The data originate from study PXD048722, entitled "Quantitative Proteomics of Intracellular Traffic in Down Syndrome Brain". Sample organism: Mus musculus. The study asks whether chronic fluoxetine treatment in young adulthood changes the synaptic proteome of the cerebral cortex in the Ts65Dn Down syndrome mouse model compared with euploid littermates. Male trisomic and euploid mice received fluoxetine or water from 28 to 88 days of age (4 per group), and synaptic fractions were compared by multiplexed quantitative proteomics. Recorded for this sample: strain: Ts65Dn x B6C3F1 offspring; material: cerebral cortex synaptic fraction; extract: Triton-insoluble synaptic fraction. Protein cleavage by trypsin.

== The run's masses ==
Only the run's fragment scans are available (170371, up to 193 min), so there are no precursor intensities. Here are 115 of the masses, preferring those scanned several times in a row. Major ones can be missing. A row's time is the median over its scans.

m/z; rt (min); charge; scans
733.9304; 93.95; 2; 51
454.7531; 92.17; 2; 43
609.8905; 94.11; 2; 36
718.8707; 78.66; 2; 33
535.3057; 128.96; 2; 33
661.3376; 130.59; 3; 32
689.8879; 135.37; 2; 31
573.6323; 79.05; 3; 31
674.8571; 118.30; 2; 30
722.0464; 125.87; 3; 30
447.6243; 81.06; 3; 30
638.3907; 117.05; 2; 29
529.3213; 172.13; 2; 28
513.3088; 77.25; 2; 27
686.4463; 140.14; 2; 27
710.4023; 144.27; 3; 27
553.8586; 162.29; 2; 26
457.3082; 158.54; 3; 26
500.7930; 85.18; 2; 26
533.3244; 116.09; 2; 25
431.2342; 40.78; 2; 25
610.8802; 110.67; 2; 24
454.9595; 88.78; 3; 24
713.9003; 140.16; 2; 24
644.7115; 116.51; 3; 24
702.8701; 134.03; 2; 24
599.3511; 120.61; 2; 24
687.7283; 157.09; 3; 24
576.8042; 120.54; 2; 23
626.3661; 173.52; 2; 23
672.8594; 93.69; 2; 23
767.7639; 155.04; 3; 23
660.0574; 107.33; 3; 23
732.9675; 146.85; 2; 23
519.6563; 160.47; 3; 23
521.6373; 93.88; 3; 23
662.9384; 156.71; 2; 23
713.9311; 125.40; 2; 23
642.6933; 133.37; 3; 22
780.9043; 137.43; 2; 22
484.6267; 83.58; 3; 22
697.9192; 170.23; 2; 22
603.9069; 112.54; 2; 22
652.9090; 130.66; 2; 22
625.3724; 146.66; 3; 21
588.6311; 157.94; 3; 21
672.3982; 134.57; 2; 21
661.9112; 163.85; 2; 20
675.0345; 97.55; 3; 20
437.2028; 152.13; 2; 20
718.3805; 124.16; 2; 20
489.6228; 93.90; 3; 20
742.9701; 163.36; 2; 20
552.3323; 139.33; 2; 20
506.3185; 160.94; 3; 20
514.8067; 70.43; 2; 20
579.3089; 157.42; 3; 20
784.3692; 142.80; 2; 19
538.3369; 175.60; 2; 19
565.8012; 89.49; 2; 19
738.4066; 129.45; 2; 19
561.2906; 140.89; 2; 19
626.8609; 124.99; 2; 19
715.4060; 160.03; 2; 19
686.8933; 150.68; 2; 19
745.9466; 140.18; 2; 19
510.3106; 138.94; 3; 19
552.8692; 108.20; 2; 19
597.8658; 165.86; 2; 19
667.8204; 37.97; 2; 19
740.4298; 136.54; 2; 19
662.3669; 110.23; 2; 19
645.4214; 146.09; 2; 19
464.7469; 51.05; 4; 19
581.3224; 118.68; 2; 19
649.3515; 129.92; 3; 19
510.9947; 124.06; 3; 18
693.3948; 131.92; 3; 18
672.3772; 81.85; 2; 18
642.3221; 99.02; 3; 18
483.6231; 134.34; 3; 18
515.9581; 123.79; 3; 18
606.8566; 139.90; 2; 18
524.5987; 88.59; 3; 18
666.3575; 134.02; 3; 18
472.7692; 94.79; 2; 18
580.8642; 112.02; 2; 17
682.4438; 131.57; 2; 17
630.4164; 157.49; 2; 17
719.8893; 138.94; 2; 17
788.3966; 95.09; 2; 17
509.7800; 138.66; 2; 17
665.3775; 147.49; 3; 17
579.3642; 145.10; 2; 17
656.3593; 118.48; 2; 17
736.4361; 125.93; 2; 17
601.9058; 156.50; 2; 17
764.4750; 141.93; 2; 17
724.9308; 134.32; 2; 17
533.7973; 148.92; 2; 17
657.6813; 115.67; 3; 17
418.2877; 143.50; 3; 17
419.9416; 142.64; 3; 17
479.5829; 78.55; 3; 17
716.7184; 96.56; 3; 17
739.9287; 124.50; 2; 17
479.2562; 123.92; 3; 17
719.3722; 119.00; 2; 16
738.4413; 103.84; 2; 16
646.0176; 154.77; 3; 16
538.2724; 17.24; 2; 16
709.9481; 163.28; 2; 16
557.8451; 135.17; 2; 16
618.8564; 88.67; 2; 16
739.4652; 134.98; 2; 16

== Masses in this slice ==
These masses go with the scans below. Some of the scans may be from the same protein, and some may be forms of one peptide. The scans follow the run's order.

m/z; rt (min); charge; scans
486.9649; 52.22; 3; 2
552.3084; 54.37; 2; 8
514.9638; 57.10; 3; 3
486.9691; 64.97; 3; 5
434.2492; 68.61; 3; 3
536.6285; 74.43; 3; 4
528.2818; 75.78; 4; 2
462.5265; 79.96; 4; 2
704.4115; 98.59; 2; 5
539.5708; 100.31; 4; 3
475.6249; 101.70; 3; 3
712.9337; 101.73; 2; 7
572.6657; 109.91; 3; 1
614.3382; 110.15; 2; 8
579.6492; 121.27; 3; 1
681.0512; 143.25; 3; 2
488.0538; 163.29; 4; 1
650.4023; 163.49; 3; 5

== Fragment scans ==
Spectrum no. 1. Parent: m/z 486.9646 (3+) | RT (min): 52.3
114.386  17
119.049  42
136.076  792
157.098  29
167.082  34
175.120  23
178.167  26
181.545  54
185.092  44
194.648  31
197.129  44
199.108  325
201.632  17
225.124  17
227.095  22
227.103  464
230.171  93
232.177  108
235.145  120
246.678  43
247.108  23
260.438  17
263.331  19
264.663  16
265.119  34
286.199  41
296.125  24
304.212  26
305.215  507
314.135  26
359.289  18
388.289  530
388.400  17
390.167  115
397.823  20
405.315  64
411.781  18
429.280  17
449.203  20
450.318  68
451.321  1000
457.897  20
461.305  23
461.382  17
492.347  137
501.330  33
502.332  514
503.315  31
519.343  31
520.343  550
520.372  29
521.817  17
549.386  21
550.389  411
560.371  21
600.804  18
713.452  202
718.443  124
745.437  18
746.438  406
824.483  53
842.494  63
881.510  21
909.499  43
Interpretation: not identified

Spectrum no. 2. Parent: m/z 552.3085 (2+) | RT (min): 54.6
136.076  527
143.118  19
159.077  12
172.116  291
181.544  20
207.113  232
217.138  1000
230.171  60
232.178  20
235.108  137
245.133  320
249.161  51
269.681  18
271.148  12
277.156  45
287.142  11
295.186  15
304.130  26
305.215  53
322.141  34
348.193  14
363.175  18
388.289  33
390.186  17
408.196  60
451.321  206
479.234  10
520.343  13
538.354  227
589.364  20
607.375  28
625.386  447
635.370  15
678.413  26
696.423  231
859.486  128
Interpretation: MIYASSK[TMTpro] 0.99
Source protein: Cofilin-1 (Cfl1, P18760) (or a close relative)
What each peak is: y1+ 451.321, y2+ 538.354, y3+ 625.386, y4+ 696.423, y5+ 859.486, b2+ 245.133, b3+ 408.196, b4+ 479.234, y2-H2O+ 520.343, y3-H2O+ 607.375, y4-H2O+ 678.413, b3-H2O+ 390.186, a2+ 217.138, AS internal 159.077, YA-CO internal 207.113, YA internal 235.108, IY-CO internal 249.161, IY internal 277.156, YAS-H2O internal 304.130, YAS internal 322.141, IYA internal 348.193, imm. Y 136.076, intact tag 305.215

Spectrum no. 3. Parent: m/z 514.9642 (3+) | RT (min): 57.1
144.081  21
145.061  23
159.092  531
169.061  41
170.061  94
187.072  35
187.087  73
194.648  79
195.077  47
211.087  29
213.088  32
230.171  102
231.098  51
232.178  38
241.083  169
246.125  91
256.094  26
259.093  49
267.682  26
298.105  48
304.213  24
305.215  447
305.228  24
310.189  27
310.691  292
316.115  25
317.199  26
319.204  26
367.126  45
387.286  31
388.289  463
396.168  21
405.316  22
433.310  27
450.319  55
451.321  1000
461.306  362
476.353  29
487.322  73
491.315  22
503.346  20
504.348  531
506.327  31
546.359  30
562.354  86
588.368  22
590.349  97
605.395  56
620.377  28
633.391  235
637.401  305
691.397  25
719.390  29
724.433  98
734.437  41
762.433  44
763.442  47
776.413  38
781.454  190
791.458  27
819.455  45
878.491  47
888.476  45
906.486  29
Interpretation: AK[TMTpro]EEGSWK[TMTpro] 0.99
Source protein: Sodium/potassium-transporting ATPase subunit beta-1 (Atp1b1, P14094)
What each peak is: y1+ 451.321, y2+ 637.401, y2++ 319.204, y3+ 724.433, y4+ 781.454, b2+ 504.348, b3+ 633.391, b3++ 317.199, b4+ 762.433, b5+ 819.455, b6+ 906.486, y1-H2O+ 433.310, y2-NH3+ 620.377, y2-NH3++ 310.691, y4-H2O+ 763.442, b2-NH3+ 487.322, b6-H2O+ 888.476, a2+ 476.353, a3+ 605.395, a4+ 734.437, a5+ 791.458, a6+ 878.491, GS internal 145.061, EG-H2O internal 169.061, EG internal 187.072, EE-CO internal 231.098, EE-H2O internal 241.083, EE internal 259.093, EEG-H2O internal 298.105, EEG internal 316.115, K[TMTpro]E internal 562.354, K[TMTpro]EE internal 691.397, imm. W 159.092, intact tag 305.215

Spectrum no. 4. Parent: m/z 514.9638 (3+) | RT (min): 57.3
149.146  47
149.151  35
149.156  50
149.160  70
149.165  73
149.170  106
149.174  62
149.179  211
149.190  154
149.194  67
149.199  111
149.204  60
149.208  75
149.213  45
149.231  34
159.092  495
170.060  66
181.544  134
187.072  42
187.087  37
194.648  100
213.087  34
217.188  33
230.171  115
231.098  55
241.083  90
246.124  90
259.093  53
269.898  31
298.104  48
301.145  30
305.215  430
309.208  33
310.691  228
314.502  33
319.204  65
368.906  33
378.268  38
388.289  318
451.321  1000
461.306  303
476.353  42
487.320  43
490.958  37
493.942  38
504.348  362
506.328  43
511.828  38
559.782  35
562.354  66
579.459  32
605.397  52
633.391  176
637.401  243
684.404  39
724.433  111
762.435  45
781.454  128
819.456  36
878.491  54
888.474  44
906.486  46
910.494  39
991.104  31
Same precursor as scan 3 and at about the same time. Recurring here: scan 3's b4+, b5+, b6+, y1+, y2+, y2++, y3+ and y4+.
Interpretation: AK[TMTpro]EEGSWK[TMTpro] 0.99
Source protein: Sodium/potassium-transporting ATPase subunit beta-1 (Atp1b1, P14094)
What each peak is: y1+ 451.321, y2+ 637.401, y2++ 319.204, y3+ 724.433, y4+ 781.454, y5+ 910.494, b2+ 504.348, b3+ 633.391, b4+ 762.435, b5+ 819.456, b6+ 906.486, y2-NH3++ 310.691, b2-NH3+ 487.320, b6-H2O+ 888.474, a2+ 476.353, a3+ 605.397, a6+ 878.491, EG internal 187.072, EE-CO internal 231.098, EE-H2O internal 241.083, EE internal 259.093, K[TMTpro]E internal 562.354, imm. W 159.092, intact tag 305.215

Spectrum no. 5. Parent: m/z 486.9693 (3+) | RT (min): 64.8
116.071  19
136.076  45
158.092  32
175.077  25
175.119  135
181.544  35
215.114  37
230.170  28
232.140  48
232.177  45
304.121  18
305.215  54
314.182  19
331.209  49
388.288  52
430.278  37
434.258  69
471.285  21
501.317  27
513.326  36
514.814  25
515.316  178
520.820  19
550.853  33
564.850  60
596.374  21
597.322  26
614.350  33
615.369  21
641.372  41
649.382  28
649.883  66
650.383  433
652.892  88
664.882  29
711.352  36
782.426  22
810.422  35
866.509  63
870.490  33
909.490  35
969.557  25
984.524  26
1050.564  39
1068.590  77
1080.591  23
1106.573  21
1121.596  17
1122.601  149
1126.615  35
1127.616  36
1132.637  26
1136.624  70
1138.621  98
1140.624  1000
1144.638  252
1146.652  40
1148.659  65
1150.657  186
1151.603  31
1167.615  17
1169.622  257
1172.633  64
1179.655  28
Interpretation: [TMTpro]-EYK[TMTpro]VVGR 0.99
Source protein: Large ribosomal subunit protein eL20 (Rpl18a, P62717)
What each peak is: y1+ 175.119, y2+ 232.140, y3+ 331.209, y4+ 430.278, y6++ 513.326, b1+ 434.258, b2+ 597.322, b3++ 515.316, b4++ 564.850, y1-NH3+ 158.092, y2-NH3+ 215.114, y3-NH3+ 314.182, imm. Y 136.076, intact tag 305.215

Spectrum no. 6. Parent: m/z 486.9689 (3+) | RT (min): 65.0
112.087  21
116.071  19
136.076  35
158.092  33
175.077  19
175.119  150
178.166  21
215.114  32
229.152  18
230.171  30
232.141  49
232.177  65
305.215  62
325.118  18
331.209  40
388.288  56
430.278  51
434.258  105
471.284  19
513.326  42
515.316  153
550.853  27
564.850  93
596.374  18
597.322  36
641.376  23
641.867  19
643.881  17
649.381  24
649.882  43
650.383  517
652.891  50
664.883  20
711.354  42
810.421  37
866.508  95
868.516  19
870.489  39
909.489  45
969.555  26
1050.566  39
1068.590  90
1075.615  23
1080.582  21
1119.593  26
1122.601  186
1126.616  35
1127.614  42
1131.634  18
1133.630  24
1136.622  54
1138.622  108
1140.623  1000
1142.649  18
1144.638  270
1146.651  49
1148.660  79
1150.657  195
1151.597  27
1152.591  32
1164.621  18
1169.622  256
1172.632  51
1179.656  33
The same precursor as scan 5 and at about the same time. Recurring here: scan 5's b2+, b3++, b4++, y1+, y2+, y3+, y4+ and y6++.
Interpretation: [TMTpro]-EYK[TMTpro]VVGR 0.99
Source protein: Large ribosomal subunit protein eL20 (Rpl18a, P62717)
What each peak is: y1+ 175.119, y2+ 232.141, y3+ 331.209, y4+ 430.278, y6++ 513.326, b1+ 434.258, b2+ 597.322, b3++ 515.316, b4++ 564.850, y1-NH3+ 158.092, y2-NH3+ 215.114, imm. R-NH3 112.087, imm. Y 136.076, intact tag 305.215

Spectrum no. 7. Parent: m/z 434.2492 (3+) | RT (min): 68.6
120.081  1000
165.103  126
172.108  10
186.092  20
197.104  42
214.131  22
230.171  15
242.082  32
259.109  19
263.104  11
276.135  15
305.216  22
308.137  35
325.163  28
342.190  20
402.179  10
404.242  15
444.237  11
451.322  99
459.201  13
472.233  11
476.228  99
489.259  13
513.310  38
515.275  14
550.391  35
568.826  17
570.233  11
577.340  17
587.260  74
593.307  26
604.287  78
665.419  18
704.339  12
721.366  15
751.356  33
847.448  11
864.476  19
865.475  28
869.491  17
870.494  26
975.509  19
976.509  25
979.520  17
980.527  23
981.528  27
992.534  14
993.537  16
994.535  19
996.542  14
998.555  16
Interpretation: FQGRFDVK[TMTpro] 0.99
Source protein: Sodium/potassium-transporting ATPase subunit beta-1 (Atp1b1, P14094)
What each peak is: y1+ 451.322, y2+ 550.391, y3+ 665.419, y6++ 513.310, y7++ 577.340, b2+ 276.135, b4+ 489.259, b6+ 751.356, y7-NH3++ 568.826, b2-NH3+ 259.109, b4-NH3+ 472.233, GR internal 214.131, FD internal 263.104, QGR internal 342.190, GRFD internal 476.228, imm. F 120.081, intact tag 305.216

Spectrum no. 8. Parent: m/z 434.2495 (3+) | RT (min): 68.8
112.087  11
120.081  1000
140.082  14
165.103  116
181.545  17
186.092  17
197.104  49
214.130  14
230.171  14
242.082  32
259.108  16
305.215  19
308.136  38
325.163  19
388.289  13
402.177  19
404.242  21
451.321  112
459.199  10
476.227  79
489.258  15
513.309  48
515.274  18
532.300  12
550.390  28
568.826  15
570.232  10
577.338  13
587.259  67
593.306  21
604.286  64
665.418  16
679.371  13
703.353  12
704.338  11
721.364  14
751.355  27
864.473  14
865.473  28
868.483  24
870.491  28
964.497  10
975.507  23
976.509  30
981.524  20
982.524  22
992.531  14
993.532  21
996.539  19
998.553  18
The same precursor as scan 7 and at about the same time. Recurring here: that scan's b4+, b6+, y1+, y2+, y3+, y6++ and y7++.
Interpretation: FQGRFDVK[TMTpro] 0.99
Source protein: Sodium/potassium-transporting ATPase subunit beta-1 (Atp1b1, P14094)
What each peak is: y1+ 451.321, y2+ 550.390, y3+ 665.418, y6++ 513.309, y7++ 577.338, b4+ 489.258, b6+ 751.355, y7-NH3++ 568.826, b2-NH3+ 259.108, GR internal 214.130, GRFD internal 476.227, imm. R-NH3 112.087, imm. F 120.081, intact tag 305.215

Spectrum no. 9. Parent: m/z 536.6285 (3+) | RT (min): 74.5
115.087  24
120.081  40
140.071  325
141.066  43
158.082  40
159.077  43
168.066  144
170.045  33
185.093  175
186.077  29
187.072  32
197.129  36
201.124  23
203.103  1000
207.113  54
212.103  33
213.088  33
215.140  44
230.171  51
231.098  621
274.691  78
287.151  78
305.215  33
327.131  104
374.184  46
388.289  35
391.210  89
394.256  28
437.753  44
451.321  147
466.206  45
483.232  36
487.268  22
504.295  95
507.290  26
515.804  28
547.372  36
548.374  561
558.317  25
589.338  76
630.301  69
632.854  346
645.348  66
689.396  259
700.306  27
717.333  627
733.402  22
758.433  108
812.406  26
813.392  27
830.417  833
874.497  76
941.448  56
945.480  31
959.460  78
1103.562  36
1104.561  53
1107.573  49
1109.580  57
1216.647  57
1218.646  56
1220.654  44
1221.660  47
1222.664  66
Interpretation: TEISFRPNDPK[TMTpro] 0.99
Source protein: Sodium/potassium-transporting ATPase subunit beta-1 (Atp1b1, P14094)
What each peak is: y1+ 451.321, y2+ 548.374, y2++ 274.691, y5+ 874.497, y5++ 437.753, y6++ 515.804, y7++ 589.338, y8++ 632.854, y9++ 689.396, b2+ 231.098, b8+ 945.480, y6-NH3++ 507.290, b2-H2O+ 213.088, a2+ 203.103, IS internal 201.124, PN internal 212.103, PND internal 327.131, SFR internal 391.210, RPND internal 483.232, ISFR internal 504.295, imm. F 120.081, intact tag 305.215

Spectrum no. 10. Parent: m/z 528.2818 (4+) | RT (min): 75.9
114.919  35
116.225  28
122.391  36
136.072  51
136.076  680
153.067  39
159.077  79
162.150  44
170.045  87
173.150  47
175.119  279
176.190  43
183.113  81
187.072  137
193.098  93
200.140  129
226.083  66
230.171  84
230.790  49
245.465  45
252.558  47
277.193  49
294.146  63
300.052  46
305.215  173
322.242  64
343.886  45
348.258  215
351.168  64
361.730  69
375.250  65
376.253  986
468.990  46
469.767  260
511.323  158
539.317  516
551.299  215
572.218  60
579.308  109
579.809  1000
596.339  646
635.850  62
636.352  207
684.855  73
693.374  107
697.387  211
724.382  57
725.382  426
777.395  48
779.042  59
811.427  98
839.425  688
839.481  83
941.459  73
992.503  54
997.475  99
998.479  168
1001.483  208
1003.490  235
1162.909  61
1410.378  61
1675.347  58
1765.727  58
Interpretation: [TMTpro]-AYGENIGYSEK[TMTpro]DR 0.99
Source protein: Sodium/potassium-transporting ATPase subunit beta-1 (Atp1b1, P14094)
What each peak is: y1+ 175.119, y3++ 361.730, y5++ 469.767, y6++ 551.299, y7++ 579.809, y8++ 636.352, y9++ 693.374, b1+ 376.253, b2+ 539.317, b3+ 596.339, b4+ 725.382, b5+ 839.425, y9-NH3++ 684.855, y11-H2O++ 777.395, b7-NH3+ 992.503, a1+ 348.258, a2+ 511.323, a4+ 697.387, a5+ 811.427, GE-CO internal 159.077, GE internal 187.072, imm. Y 136.076, intact tag 305.215

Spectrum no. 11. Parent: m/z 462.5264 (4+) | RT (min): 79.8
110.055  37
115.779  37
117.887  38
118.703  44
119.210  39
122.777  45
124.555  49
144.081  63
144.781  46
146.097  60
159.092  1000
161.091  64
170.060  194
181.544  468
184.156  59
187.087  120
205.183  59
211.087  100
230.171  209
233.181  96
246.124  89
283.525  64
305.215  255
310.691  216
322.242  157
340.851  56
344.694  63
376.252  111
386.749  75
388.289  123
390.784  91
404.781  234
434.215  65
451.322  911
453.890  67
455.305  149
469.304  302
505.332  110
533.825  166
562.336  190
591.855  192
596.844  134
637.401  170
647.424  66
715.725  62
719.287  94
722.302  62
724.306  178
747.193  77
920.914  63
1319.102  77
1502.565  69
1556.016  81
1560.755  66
Against scan 3, the neutral mass is about 304.21 Da heavier. The peaks in common include scan 3's y1+ and y2+. Shifted by that mass, divided by the ion's charge: that scan's b3++ to 469.304.
Interpretation: [TMTpro]-AK[TMTpro]EEGSWK[TMTpro] 0.99
Source protein: Sodium/potassium-transporting ATPase subunit beta-1 (Atp1b1, P14094)
What each peak is: y1+ 451.322, y2+ 637.401, b1+ 376.252, b2++ 404.781, b3++ 469.304, b4++ 533.825, b5++ 562.336, y2-NH3++ 310.691, b6-H2O++ 596.844, imm. W 159.092, intact tag 305.215

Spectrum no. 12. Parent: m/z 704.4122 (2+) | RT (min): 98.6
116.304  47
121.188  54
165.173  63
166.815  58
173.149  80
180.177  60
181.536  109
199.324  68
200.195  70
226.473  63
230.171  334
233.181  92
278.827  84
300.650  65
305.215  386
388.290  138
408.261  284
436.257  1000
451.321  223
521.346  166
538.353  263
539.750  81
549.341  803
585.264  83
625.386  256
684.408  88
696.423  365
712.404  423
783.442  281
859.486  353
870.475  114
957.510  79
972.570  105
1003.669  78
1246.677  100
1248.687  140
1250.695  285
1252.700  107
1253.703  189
Against scan 2, this peptide measures about 304.21 Da heavier. Shared peaks include scan 2's y1+, y2+, y3+, y4+ and y5+. Shifted by that mass: that scan's b2+ to 549.341, b3+ to 712.404, b4+ to 783.442.
Interpretation: [TMTpro]-MIYASSK[TMTpro] 0.98
Source protein: Cofilin-1 (Cfl1, P18760) (or a close relative)
What each peak is: y1+ 451.321, y2+ 538.353, y3+ 625.386, y4+ 696.423, y5+ 859.486, y6+ 972.570, b1+ 436.257, b2+ 549.341, b3+ 712.404, b4+ 783.442, b5+ 870.475, b6+ 957.510, a1+ 408.261, a2+ 521.346, a3+ 684.408, intact tag 305.215

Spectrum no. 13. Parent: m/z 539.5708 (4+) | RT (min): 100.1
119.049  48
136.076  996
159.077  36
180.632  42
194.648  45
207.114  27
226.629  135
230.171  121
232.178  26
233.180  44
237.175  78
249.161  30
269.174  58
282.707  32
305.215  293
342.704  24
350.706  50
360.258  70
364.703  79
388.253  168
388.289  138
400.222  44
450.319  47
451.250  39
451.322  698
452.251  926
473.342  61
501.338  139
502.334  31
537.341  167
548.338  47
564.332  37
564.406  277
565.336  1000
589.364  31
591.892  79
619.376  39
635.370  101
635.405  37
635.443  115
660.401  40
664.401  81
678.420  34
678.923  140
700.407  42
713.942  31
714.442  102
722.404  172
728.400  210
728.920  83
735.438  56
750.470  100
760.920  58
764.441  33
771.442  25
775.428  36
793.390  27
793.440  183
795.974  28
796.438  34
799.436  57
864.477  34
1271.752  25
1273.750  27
Interpretation: [TMTpro]-M[Oxidation]IYASSK[TMTpro]DAIK[TMTpro] 0.99
Source protein: Cofilin-1 (Cfl1, P18760) (or a close relative)
What each peak is: y1+ 451.322, y2+ 564.406, y2++ 282.707, y3+ 635.443, y4+ 750.470, y5++ 591.892, y6++ 635.405, y7++ 678.923, y8++ 714.442, y9++ 795.974, b1+ 452.251, b2+ 565.336, b3+ 728.400, b4+ 799.436, b8++ 760.920, b9++ 796.438, b2-CH4SO+ 501.338, b3-CH4SO+ 664.401, b4-CH4SO+ 735.438, a2+ 537.341, a3+ 700.407, a4+ 771.442, AS internal 159.077, K[TMTpro]D internal 548.338, K[TMTpro]DA internal 619.376, SK[TMTpro]D internal 635.370, SSK[TMTpro]D internal 722.404, imm. Y 136.076, intact tag 305.215

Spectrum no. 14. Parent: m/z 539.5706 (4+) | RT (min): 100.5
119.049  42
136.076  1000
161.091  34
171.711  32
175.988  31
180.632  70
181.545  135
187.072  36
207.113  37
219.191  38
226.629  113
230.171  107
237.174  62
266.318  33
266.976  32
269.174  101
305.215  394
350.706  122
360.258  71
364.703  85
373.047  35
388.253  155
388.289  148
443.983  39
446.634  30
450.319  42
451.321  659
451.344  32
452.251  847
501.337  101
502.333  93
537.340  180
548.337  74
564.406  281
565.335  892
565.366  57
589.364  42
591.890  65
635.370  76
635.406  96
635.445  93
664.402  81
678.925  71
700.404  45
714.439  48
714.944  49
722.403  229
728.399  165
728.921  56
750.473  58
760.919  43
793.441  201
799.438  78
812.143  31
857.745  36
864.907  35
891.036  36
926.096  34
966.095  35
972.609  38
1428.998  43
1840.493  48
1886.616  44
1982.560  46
Same precursor as scan 13 and at about the same time. The peaks in common include that scan's y1+, y2+, y3+, y4+, y5++, y6++, y7++ and y8++.
Interpretation: [TMTpro]-M[Oxidation]IYASSK[TMTpro]DAIK[TMTpro] 0.99
Source protein: Cofilin-1 (Cfl1, P18760) (or a close relative)
What each peak is: y1+ 451.321, y2+ 564.406, y3+ 635.445, y4+ 750.473, y5++ 591.890, y6++ 635.406, y7++ 678.925, y8++ 714.439, b1+ 452.251, b2+ 565.335, b3+ 728.399, b4+ 799.438, b8++ 760.919, b2-CH4SO+ 501.337, b3-CH4SO+ 664.402, a2+ 537.340, a3+ 700.404, DA internal 187.072, K[TMTpro]D internal 548.337, SK[TMTpro]D internal 635.370, SSK[TMTpro]D internal 722.403, imm. Y 136.076, intact tag 305.215, y8++ isotope 714.944

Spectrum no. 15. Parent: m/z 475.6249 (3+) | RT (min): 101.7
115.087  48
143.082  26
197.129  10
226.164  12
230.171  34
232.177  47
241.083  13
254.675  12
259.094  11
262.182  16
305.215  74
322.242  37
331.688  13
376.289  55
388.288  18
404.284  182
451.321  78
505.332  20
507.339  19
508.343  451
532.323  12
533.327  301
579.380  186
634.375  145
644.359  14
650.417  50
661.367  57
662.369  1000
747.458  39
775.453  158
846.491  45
Interpretation: [TMTpro]-VEEIAAGK[TMTpro] 0.99
Source protein: Large ribosomal subunit protein eL20 (Rpl18a, P62717)
What each peak is: y1+ 451.321, y1++ 226.164, y2+ 508.343, y2++ 254.675, y3+ 579.380, y4+ 650.417, b1+ 404.284, b2+ 533.327, b3+ 662.369, b4+ 775.453, b5+ 846.491, b3-H2O+ 644.359, a1+ 376.289, a2+ 505.332, a3+ 634.375, a4+ 747.458, AA-CO internal 115.087, AA internal 143.082, EE-H2O internal 241.083, EE internal 259.094, intact tag 305.215

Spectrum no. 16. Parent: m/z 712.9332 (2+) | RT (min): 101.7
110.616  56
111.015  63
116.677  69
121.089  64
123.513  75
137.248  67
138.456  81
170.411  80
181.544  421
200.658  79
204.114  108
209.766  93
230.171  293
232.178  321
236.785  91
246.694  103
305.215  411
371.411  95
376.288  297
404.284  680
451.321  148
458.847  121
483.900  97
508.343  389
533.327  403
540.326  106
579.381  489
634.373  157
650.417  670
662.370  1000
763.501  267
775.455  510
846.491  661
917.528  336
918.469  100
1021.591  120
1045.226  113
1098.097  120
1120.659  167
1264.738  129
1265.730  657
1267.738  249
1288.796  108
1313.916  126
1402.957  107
The same neutral mass as scan 15, in a different charge state and at about the same time. Recurring here: scan 15's b2+, b3+, b4+, b5+, y1+, y2+, y3+ and y4+.
Interpretation: [TMTpro]-VEEIAAGK[TMTpro] 0.99
Source protein: Large ribosomal subunit protein eL20 (Rpl18a, P62717)
What each peak is: y1+ 451.321, y2+ 508.343, y3+ 579.381, y4+ 650.417, y5+ 763.501, y7+ 1021.591, b1+ 404.284, b2+ 533.327, b3+ 662.370, b4+ 775.455, b5+ 846.491, b6+ 917.528, a1+ 376.288, a3+ 634.373, intact tag 305.215

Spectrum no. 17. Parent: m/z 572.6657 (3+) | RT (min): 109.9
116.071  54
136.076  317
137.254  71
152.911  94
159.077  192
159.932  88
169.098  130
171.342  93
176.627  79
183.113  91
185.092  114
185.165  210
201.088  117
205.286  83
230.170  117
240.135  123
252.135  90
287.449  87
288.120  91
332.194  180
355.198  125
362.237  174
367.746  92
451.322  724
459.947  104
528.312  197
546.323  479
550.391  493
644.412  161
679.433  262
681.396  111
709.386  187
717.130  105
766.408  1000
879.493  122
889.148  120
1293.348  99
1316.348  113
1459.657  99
Interpretation: [TMTpro]-GPSYGLSAEVK[TMTpro] 0.99
Source protein: Calponin-3 (Cnn3, Q9DAW9) (or a close relative)
What each peak is: y1+ 451.322, y2+ 550.391, y3+ 679.433, b1+ 362.237, b3+ 546.323, b4+ 709.386, b5+ 766.408, b6+ 879.493, b3-H2O+ 528.312, a4+ 681.396, SA internal 159.077, PS internal 185.092, AE internal 201.088, SAE internal 288.120, imm. Y 136.076

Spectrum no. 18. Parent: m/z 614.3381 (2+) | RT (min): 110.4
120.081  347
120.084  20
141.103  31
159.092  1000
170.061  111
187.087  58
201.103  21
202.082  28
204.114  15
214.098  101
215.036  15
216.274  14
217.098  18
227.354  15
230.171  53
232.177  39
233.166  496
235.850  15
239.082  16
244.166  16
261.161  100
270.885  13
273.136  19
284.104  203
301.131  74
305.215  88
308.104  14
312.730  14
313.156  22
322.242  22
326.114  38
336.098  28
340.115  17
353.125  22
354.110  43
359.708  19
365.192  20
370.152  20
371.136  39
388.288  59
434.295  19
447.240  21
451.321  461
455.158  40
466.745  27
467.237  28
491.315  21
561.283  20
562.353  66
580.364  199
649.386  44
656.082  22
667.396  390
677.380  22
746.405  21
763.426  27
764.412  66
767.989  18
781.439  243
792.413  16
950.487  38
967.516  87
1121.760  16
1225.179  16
Interpretation: FIWNSEK[TMTpro] 0.98
Source protein: Sodium/potassium-transporting ATPase subunit beta-1 (Atp1b1, P14094)
What each peak is: y1+ 451.321, y2+ 580.364, y3+ 667.396, y4+ 781.439, y5+ 967.516, b2+ 261.161, b3+ 447.240, b4+ 561.283, y1-NH3+ 434.295, y2-H2O+ 562.353, y3-H2O+ 649.386, y4-H2O+ 763.426, y4-NH3+ 764.412, y5-NH3+ 950.487, a2+ 233.166, NS internal 202.082, WN-CO internal 273.136, WN internal 301.131, imm. F 120.081, imm. W 159.092, intact tag 305.215

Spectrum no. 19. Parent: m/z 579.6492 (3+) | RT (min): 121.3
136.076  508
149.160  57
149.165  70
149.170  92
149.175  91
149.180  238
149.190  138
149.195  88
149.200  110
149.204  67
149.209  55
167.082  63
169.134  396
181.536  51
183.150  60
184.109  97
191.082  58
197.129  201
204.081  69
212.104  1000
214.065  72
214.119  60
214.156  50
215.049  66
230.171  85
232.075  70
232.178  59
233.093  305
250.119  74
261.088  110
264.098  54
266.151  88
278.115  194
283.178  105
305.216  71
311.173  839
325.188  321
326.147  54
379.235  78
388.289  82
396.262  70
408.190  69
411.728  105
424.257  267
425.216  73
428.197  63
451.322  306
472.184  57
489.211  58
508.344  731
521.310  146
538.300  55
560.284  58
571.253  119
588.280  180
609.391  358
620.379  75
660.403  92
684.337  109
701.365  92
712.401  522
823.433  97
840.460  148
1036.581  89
Interpretation: YNPNVLPVQCTGK[TMTpro] 0.99
Source protein: Sodium/potassium-transporting ATPase subunit beta-1 (Atp1b1, P14094)
What each peak is: y1+ 451.322, y2+ 508.344, y3+ 609.391, y4+ 712.401, y5+ 840.460, y7+ 1036.581, b2+ 278.115, b4+ 489.211, b5+ 588.280, b6+ 701.365, y5-NH3+ 823.433, y5-H2O++ 411.728, b2-NH3+ 261.088, b4-NH3+ 472.184, b5-NH3+ 571.253, b6-NH3+ 684.337, a2+ 250.119, a5+ 560.284, PNV internal 311.173, PVQ internal 325.188, NPN internal 326.147, PNVL internal 424.257, NPNV internal 425.216, PVQC internal 428.197, PNVLP internal 521.310, PNVLPV internal 620.379, imm. Y 136.076, intact tag 305.216

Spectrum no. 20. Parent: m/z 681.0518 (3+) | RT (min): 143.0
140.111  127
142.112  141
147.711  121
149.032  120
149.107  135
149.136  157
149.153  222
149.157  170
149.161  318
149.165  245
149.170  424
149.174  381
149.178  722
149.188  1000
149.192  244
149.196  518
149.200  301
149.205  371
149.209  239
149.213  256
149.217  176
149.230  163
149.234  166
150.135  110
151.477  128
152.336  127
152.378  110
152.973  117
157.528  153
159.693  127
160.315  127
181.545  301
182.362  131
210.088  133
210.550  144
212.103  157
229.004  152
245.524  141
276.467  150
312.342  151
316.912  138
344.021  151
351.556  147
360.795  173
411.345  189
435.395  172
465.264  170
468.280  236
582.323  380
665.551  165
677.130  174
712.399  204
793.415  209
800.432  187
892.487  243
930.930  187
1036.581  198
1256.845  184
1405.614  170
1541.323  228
Compared with scan 19, this peptide measures about 304.21 Da heavier. Recurring here: scan 19's y4+ and y7+. Shifted by that mass: scan 19's b2+ to 582.323, b4+ to 793.415, b5+ to 892.487.
Interpretation: [TMTpro]-YNPNVLPVQCTGK[TMTpro] 0.90
Source protein: Sodium/potassium-transporting ATPase subunit beta-1 (Atp1b1, P14094)
What each peak is: y4+ 712.399, y7+ 1036.581, b1+ 468.280, b2+ 582.323, b4+ 793.415, b5+ 892.487

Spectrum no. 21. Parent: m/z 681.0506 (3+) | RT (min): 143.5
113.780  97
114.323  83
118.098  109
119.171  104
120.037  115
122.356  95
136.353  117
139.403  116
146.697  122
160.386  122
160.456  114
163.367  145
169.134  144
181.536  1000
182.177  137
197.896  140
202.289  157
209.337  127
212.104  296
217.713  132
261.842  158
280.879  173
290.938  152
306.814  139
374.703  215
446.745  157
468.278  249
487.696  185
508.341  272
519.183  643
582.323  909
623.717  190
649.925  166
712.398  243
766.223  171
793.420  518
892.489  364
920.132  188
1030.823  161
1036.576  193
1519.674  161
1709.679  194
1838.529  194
The same precursor as scan 20. The peaks in common include that scan's b1+, b2+, b4+, b5+, y4+ and y7+.
Interpretation: [TMTpro]-YNPNVLPVQCTGK[TMTpro] 0.99
Source protein: Sodium/potassium-transporting ATPase subunit beta-1 (Atp1b1, P14094)
What each peak is: y2+ 508.341, y4+ 712.398, y7+ 1036.576, b1+ 468.278, b2+ 582.323, b4+ 793.420, b5+ 892.489

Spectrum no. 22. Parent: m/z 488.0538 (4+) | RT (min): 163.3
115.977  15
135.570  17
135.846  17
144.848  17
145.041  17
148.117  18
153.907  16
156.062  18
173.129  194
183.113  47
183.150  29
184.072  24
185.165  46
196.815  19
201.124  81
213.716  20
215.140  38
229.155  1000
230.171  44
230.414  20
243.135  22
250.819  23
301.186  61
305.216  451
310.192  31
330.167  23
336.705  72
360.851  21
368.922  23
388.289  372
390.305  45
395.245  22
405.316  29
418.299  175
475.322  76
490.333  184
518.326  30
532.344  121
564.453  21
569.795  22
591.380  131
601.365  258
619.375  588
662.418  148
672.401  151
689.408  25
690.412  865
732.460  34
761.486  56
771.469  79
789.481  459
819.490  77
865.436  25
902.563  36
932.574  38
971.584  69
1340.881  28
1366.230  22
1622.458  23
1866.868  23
Interpretation: [TMTpro]-LGGSAVISLEGK[TMTpro]PL 0.99
Source protein: Cofilin-1 (Cfl1, P18760)
What each peak is: y2+ 229.155, b1+ 418.299, b2+ 475.322, b3+ 532.344, b4+ 619.375, b5+ 690.412, b6+ 789.481, b7+ 902.563, b4-H2O+ 601.365, b5-H2O+ 672.401, b6-H2O+ 771.469, b8-H2O+ 971.584, a1+ 390.305, a4+ 591.380, a5+ 662.418, a6+ 761.486, IS-CO internal 173.129, IS-H2O internal 183.113, IS internal 201.124, LE-CO internal 215.140, LE internal 243.135, SLE internal 330.167, GK[TMTpro] internal 490.333, LEGK[TMTpro] internal 732.460, intact tag 305.216

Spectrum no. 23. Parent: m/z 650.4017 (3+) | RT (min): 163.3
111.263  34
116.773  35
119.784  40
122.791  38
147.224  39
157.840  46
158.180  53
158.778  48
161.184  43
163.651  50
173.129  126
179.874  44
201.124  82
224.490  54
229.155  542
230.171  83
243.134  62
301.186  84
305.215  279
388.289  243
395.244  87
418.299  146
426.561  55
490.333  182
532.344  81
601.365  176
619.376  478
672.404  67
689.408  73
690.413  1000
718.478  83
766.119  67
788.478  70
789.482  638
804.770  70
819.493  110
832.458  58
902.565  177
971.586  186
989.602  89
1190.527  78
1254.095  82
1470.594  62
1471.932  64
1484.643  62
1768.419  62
Same neutral mass as scan 22, at another charge and at about the same time. Shared peaks include that scan's b1+, b3+, b4+, b5+, b6+, b7+ and y2+.
Interpretation: [TMTpro]-LGGSAVISLEGK[TMTpro]PL 0.99
Source protein: Cofilin-1 (Cfl1, P18760)
What each peak is: y2+ 229.155, y4+ 718.478, b1+ 418.299, b3+ 532.344, b4+ 619.376, b5+ 690.413, b6+ 789.482, b7+ 902.565, b8+ 989.602, b4-H2O+ 601.365, b5-H2O+ 672.404, b8-H2O+ 971.586, IS-CO internal 173.129, IS internal 201.124, LE internal 243.134, GK[TMTpro] internal 490.333, intact tag 305.215

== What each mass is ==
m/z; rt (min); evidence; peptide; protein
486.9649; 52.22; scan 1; unlabelled; -
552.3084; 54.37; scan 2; MIYASSK[TMTpro]; Cfl1 (or a close relative)
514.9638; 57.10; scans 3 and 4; AK[TMTpro]EEGSWK[TMTpro]; Atp1b1
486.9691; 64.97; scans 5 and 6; [TMTpro]-EYK[TMTpro]VVGR; Rpl18a
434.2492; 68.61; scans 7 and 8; FQGRFDVK[TMTpro]; Atp1b1
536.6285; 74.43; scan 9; TEISFRPNDPK[TMTpro]; Atp1b1
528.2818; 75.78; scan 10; [TMTpro]-AYGENIGYSEK[TMTpro]DR; Atp1b1
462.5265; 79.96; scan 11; [TMTpro]-AK[TMTpro]EEGSWK[TMTpro]; Atp1b1
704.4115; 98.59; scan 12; [TMTpro]-MIYASSK[TMTpro]; Cfl1 (or a close relative)
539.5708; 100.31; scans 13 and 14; [TMTpro]-M[Oxidation]IYASSK[TMTpro]DAIK[TMTpro]; Cfl1 (or a close relative)
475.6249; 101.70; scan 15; [TMTpro]-VEEIAAGK[TMTpro]; Rpl18a
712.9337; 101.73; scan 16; [TMTpro]-VEEIAAGK[TMTpro]; Rpl18a
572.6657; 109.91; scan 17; [TMTpro]-GPSYGLSAEVK[TMTpro]; Cnn3 (or a close relative)
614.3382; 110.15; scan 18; FIWNSEK[TMTpro]; Atp1b1
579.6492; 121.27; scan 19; YNPNVLPVQCTGK[TMTpro]; Atp1b1
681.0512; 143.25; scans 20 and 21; [TMTpro]-YNPNVLPVQCTGK[TMTpro]; Atp1b1
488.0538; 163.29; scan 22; [TMTpro]-LGGSAVISLEGK[TMTpro]PL; Cfl1
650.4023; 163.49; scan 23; [TMTpro]-LGGSAVISLEGK[TMTpro]PL; Cfl1

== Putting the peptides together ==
- Scans 2, 12, 13, 14, 22 and 23: 3 peptides of Cofilin-1 (Cfl1, P18760). These scans cover residues 115-125 and 153-166 of its 166 residues. 2 of the peptides could also come from a close relative.
- Scans 3, 4, 7, 8, 9, 10, 11, 18, 19, 20 and 21: 6 peptides of Sodium/potassium-transporting ATPase subunit beta-1 (Atp1b1, P14094). These scans cover residues 6-13, 15-21, 86-96, 205-217 and 279-299 of its 304 residues.
- Scans 5, 6, 15 and 16: 2 peptides of Large ribosomal subunit protein eL20 (Rpl18a, P62717). These scans cover residues 9-15 and 129-136 of its 176 residues.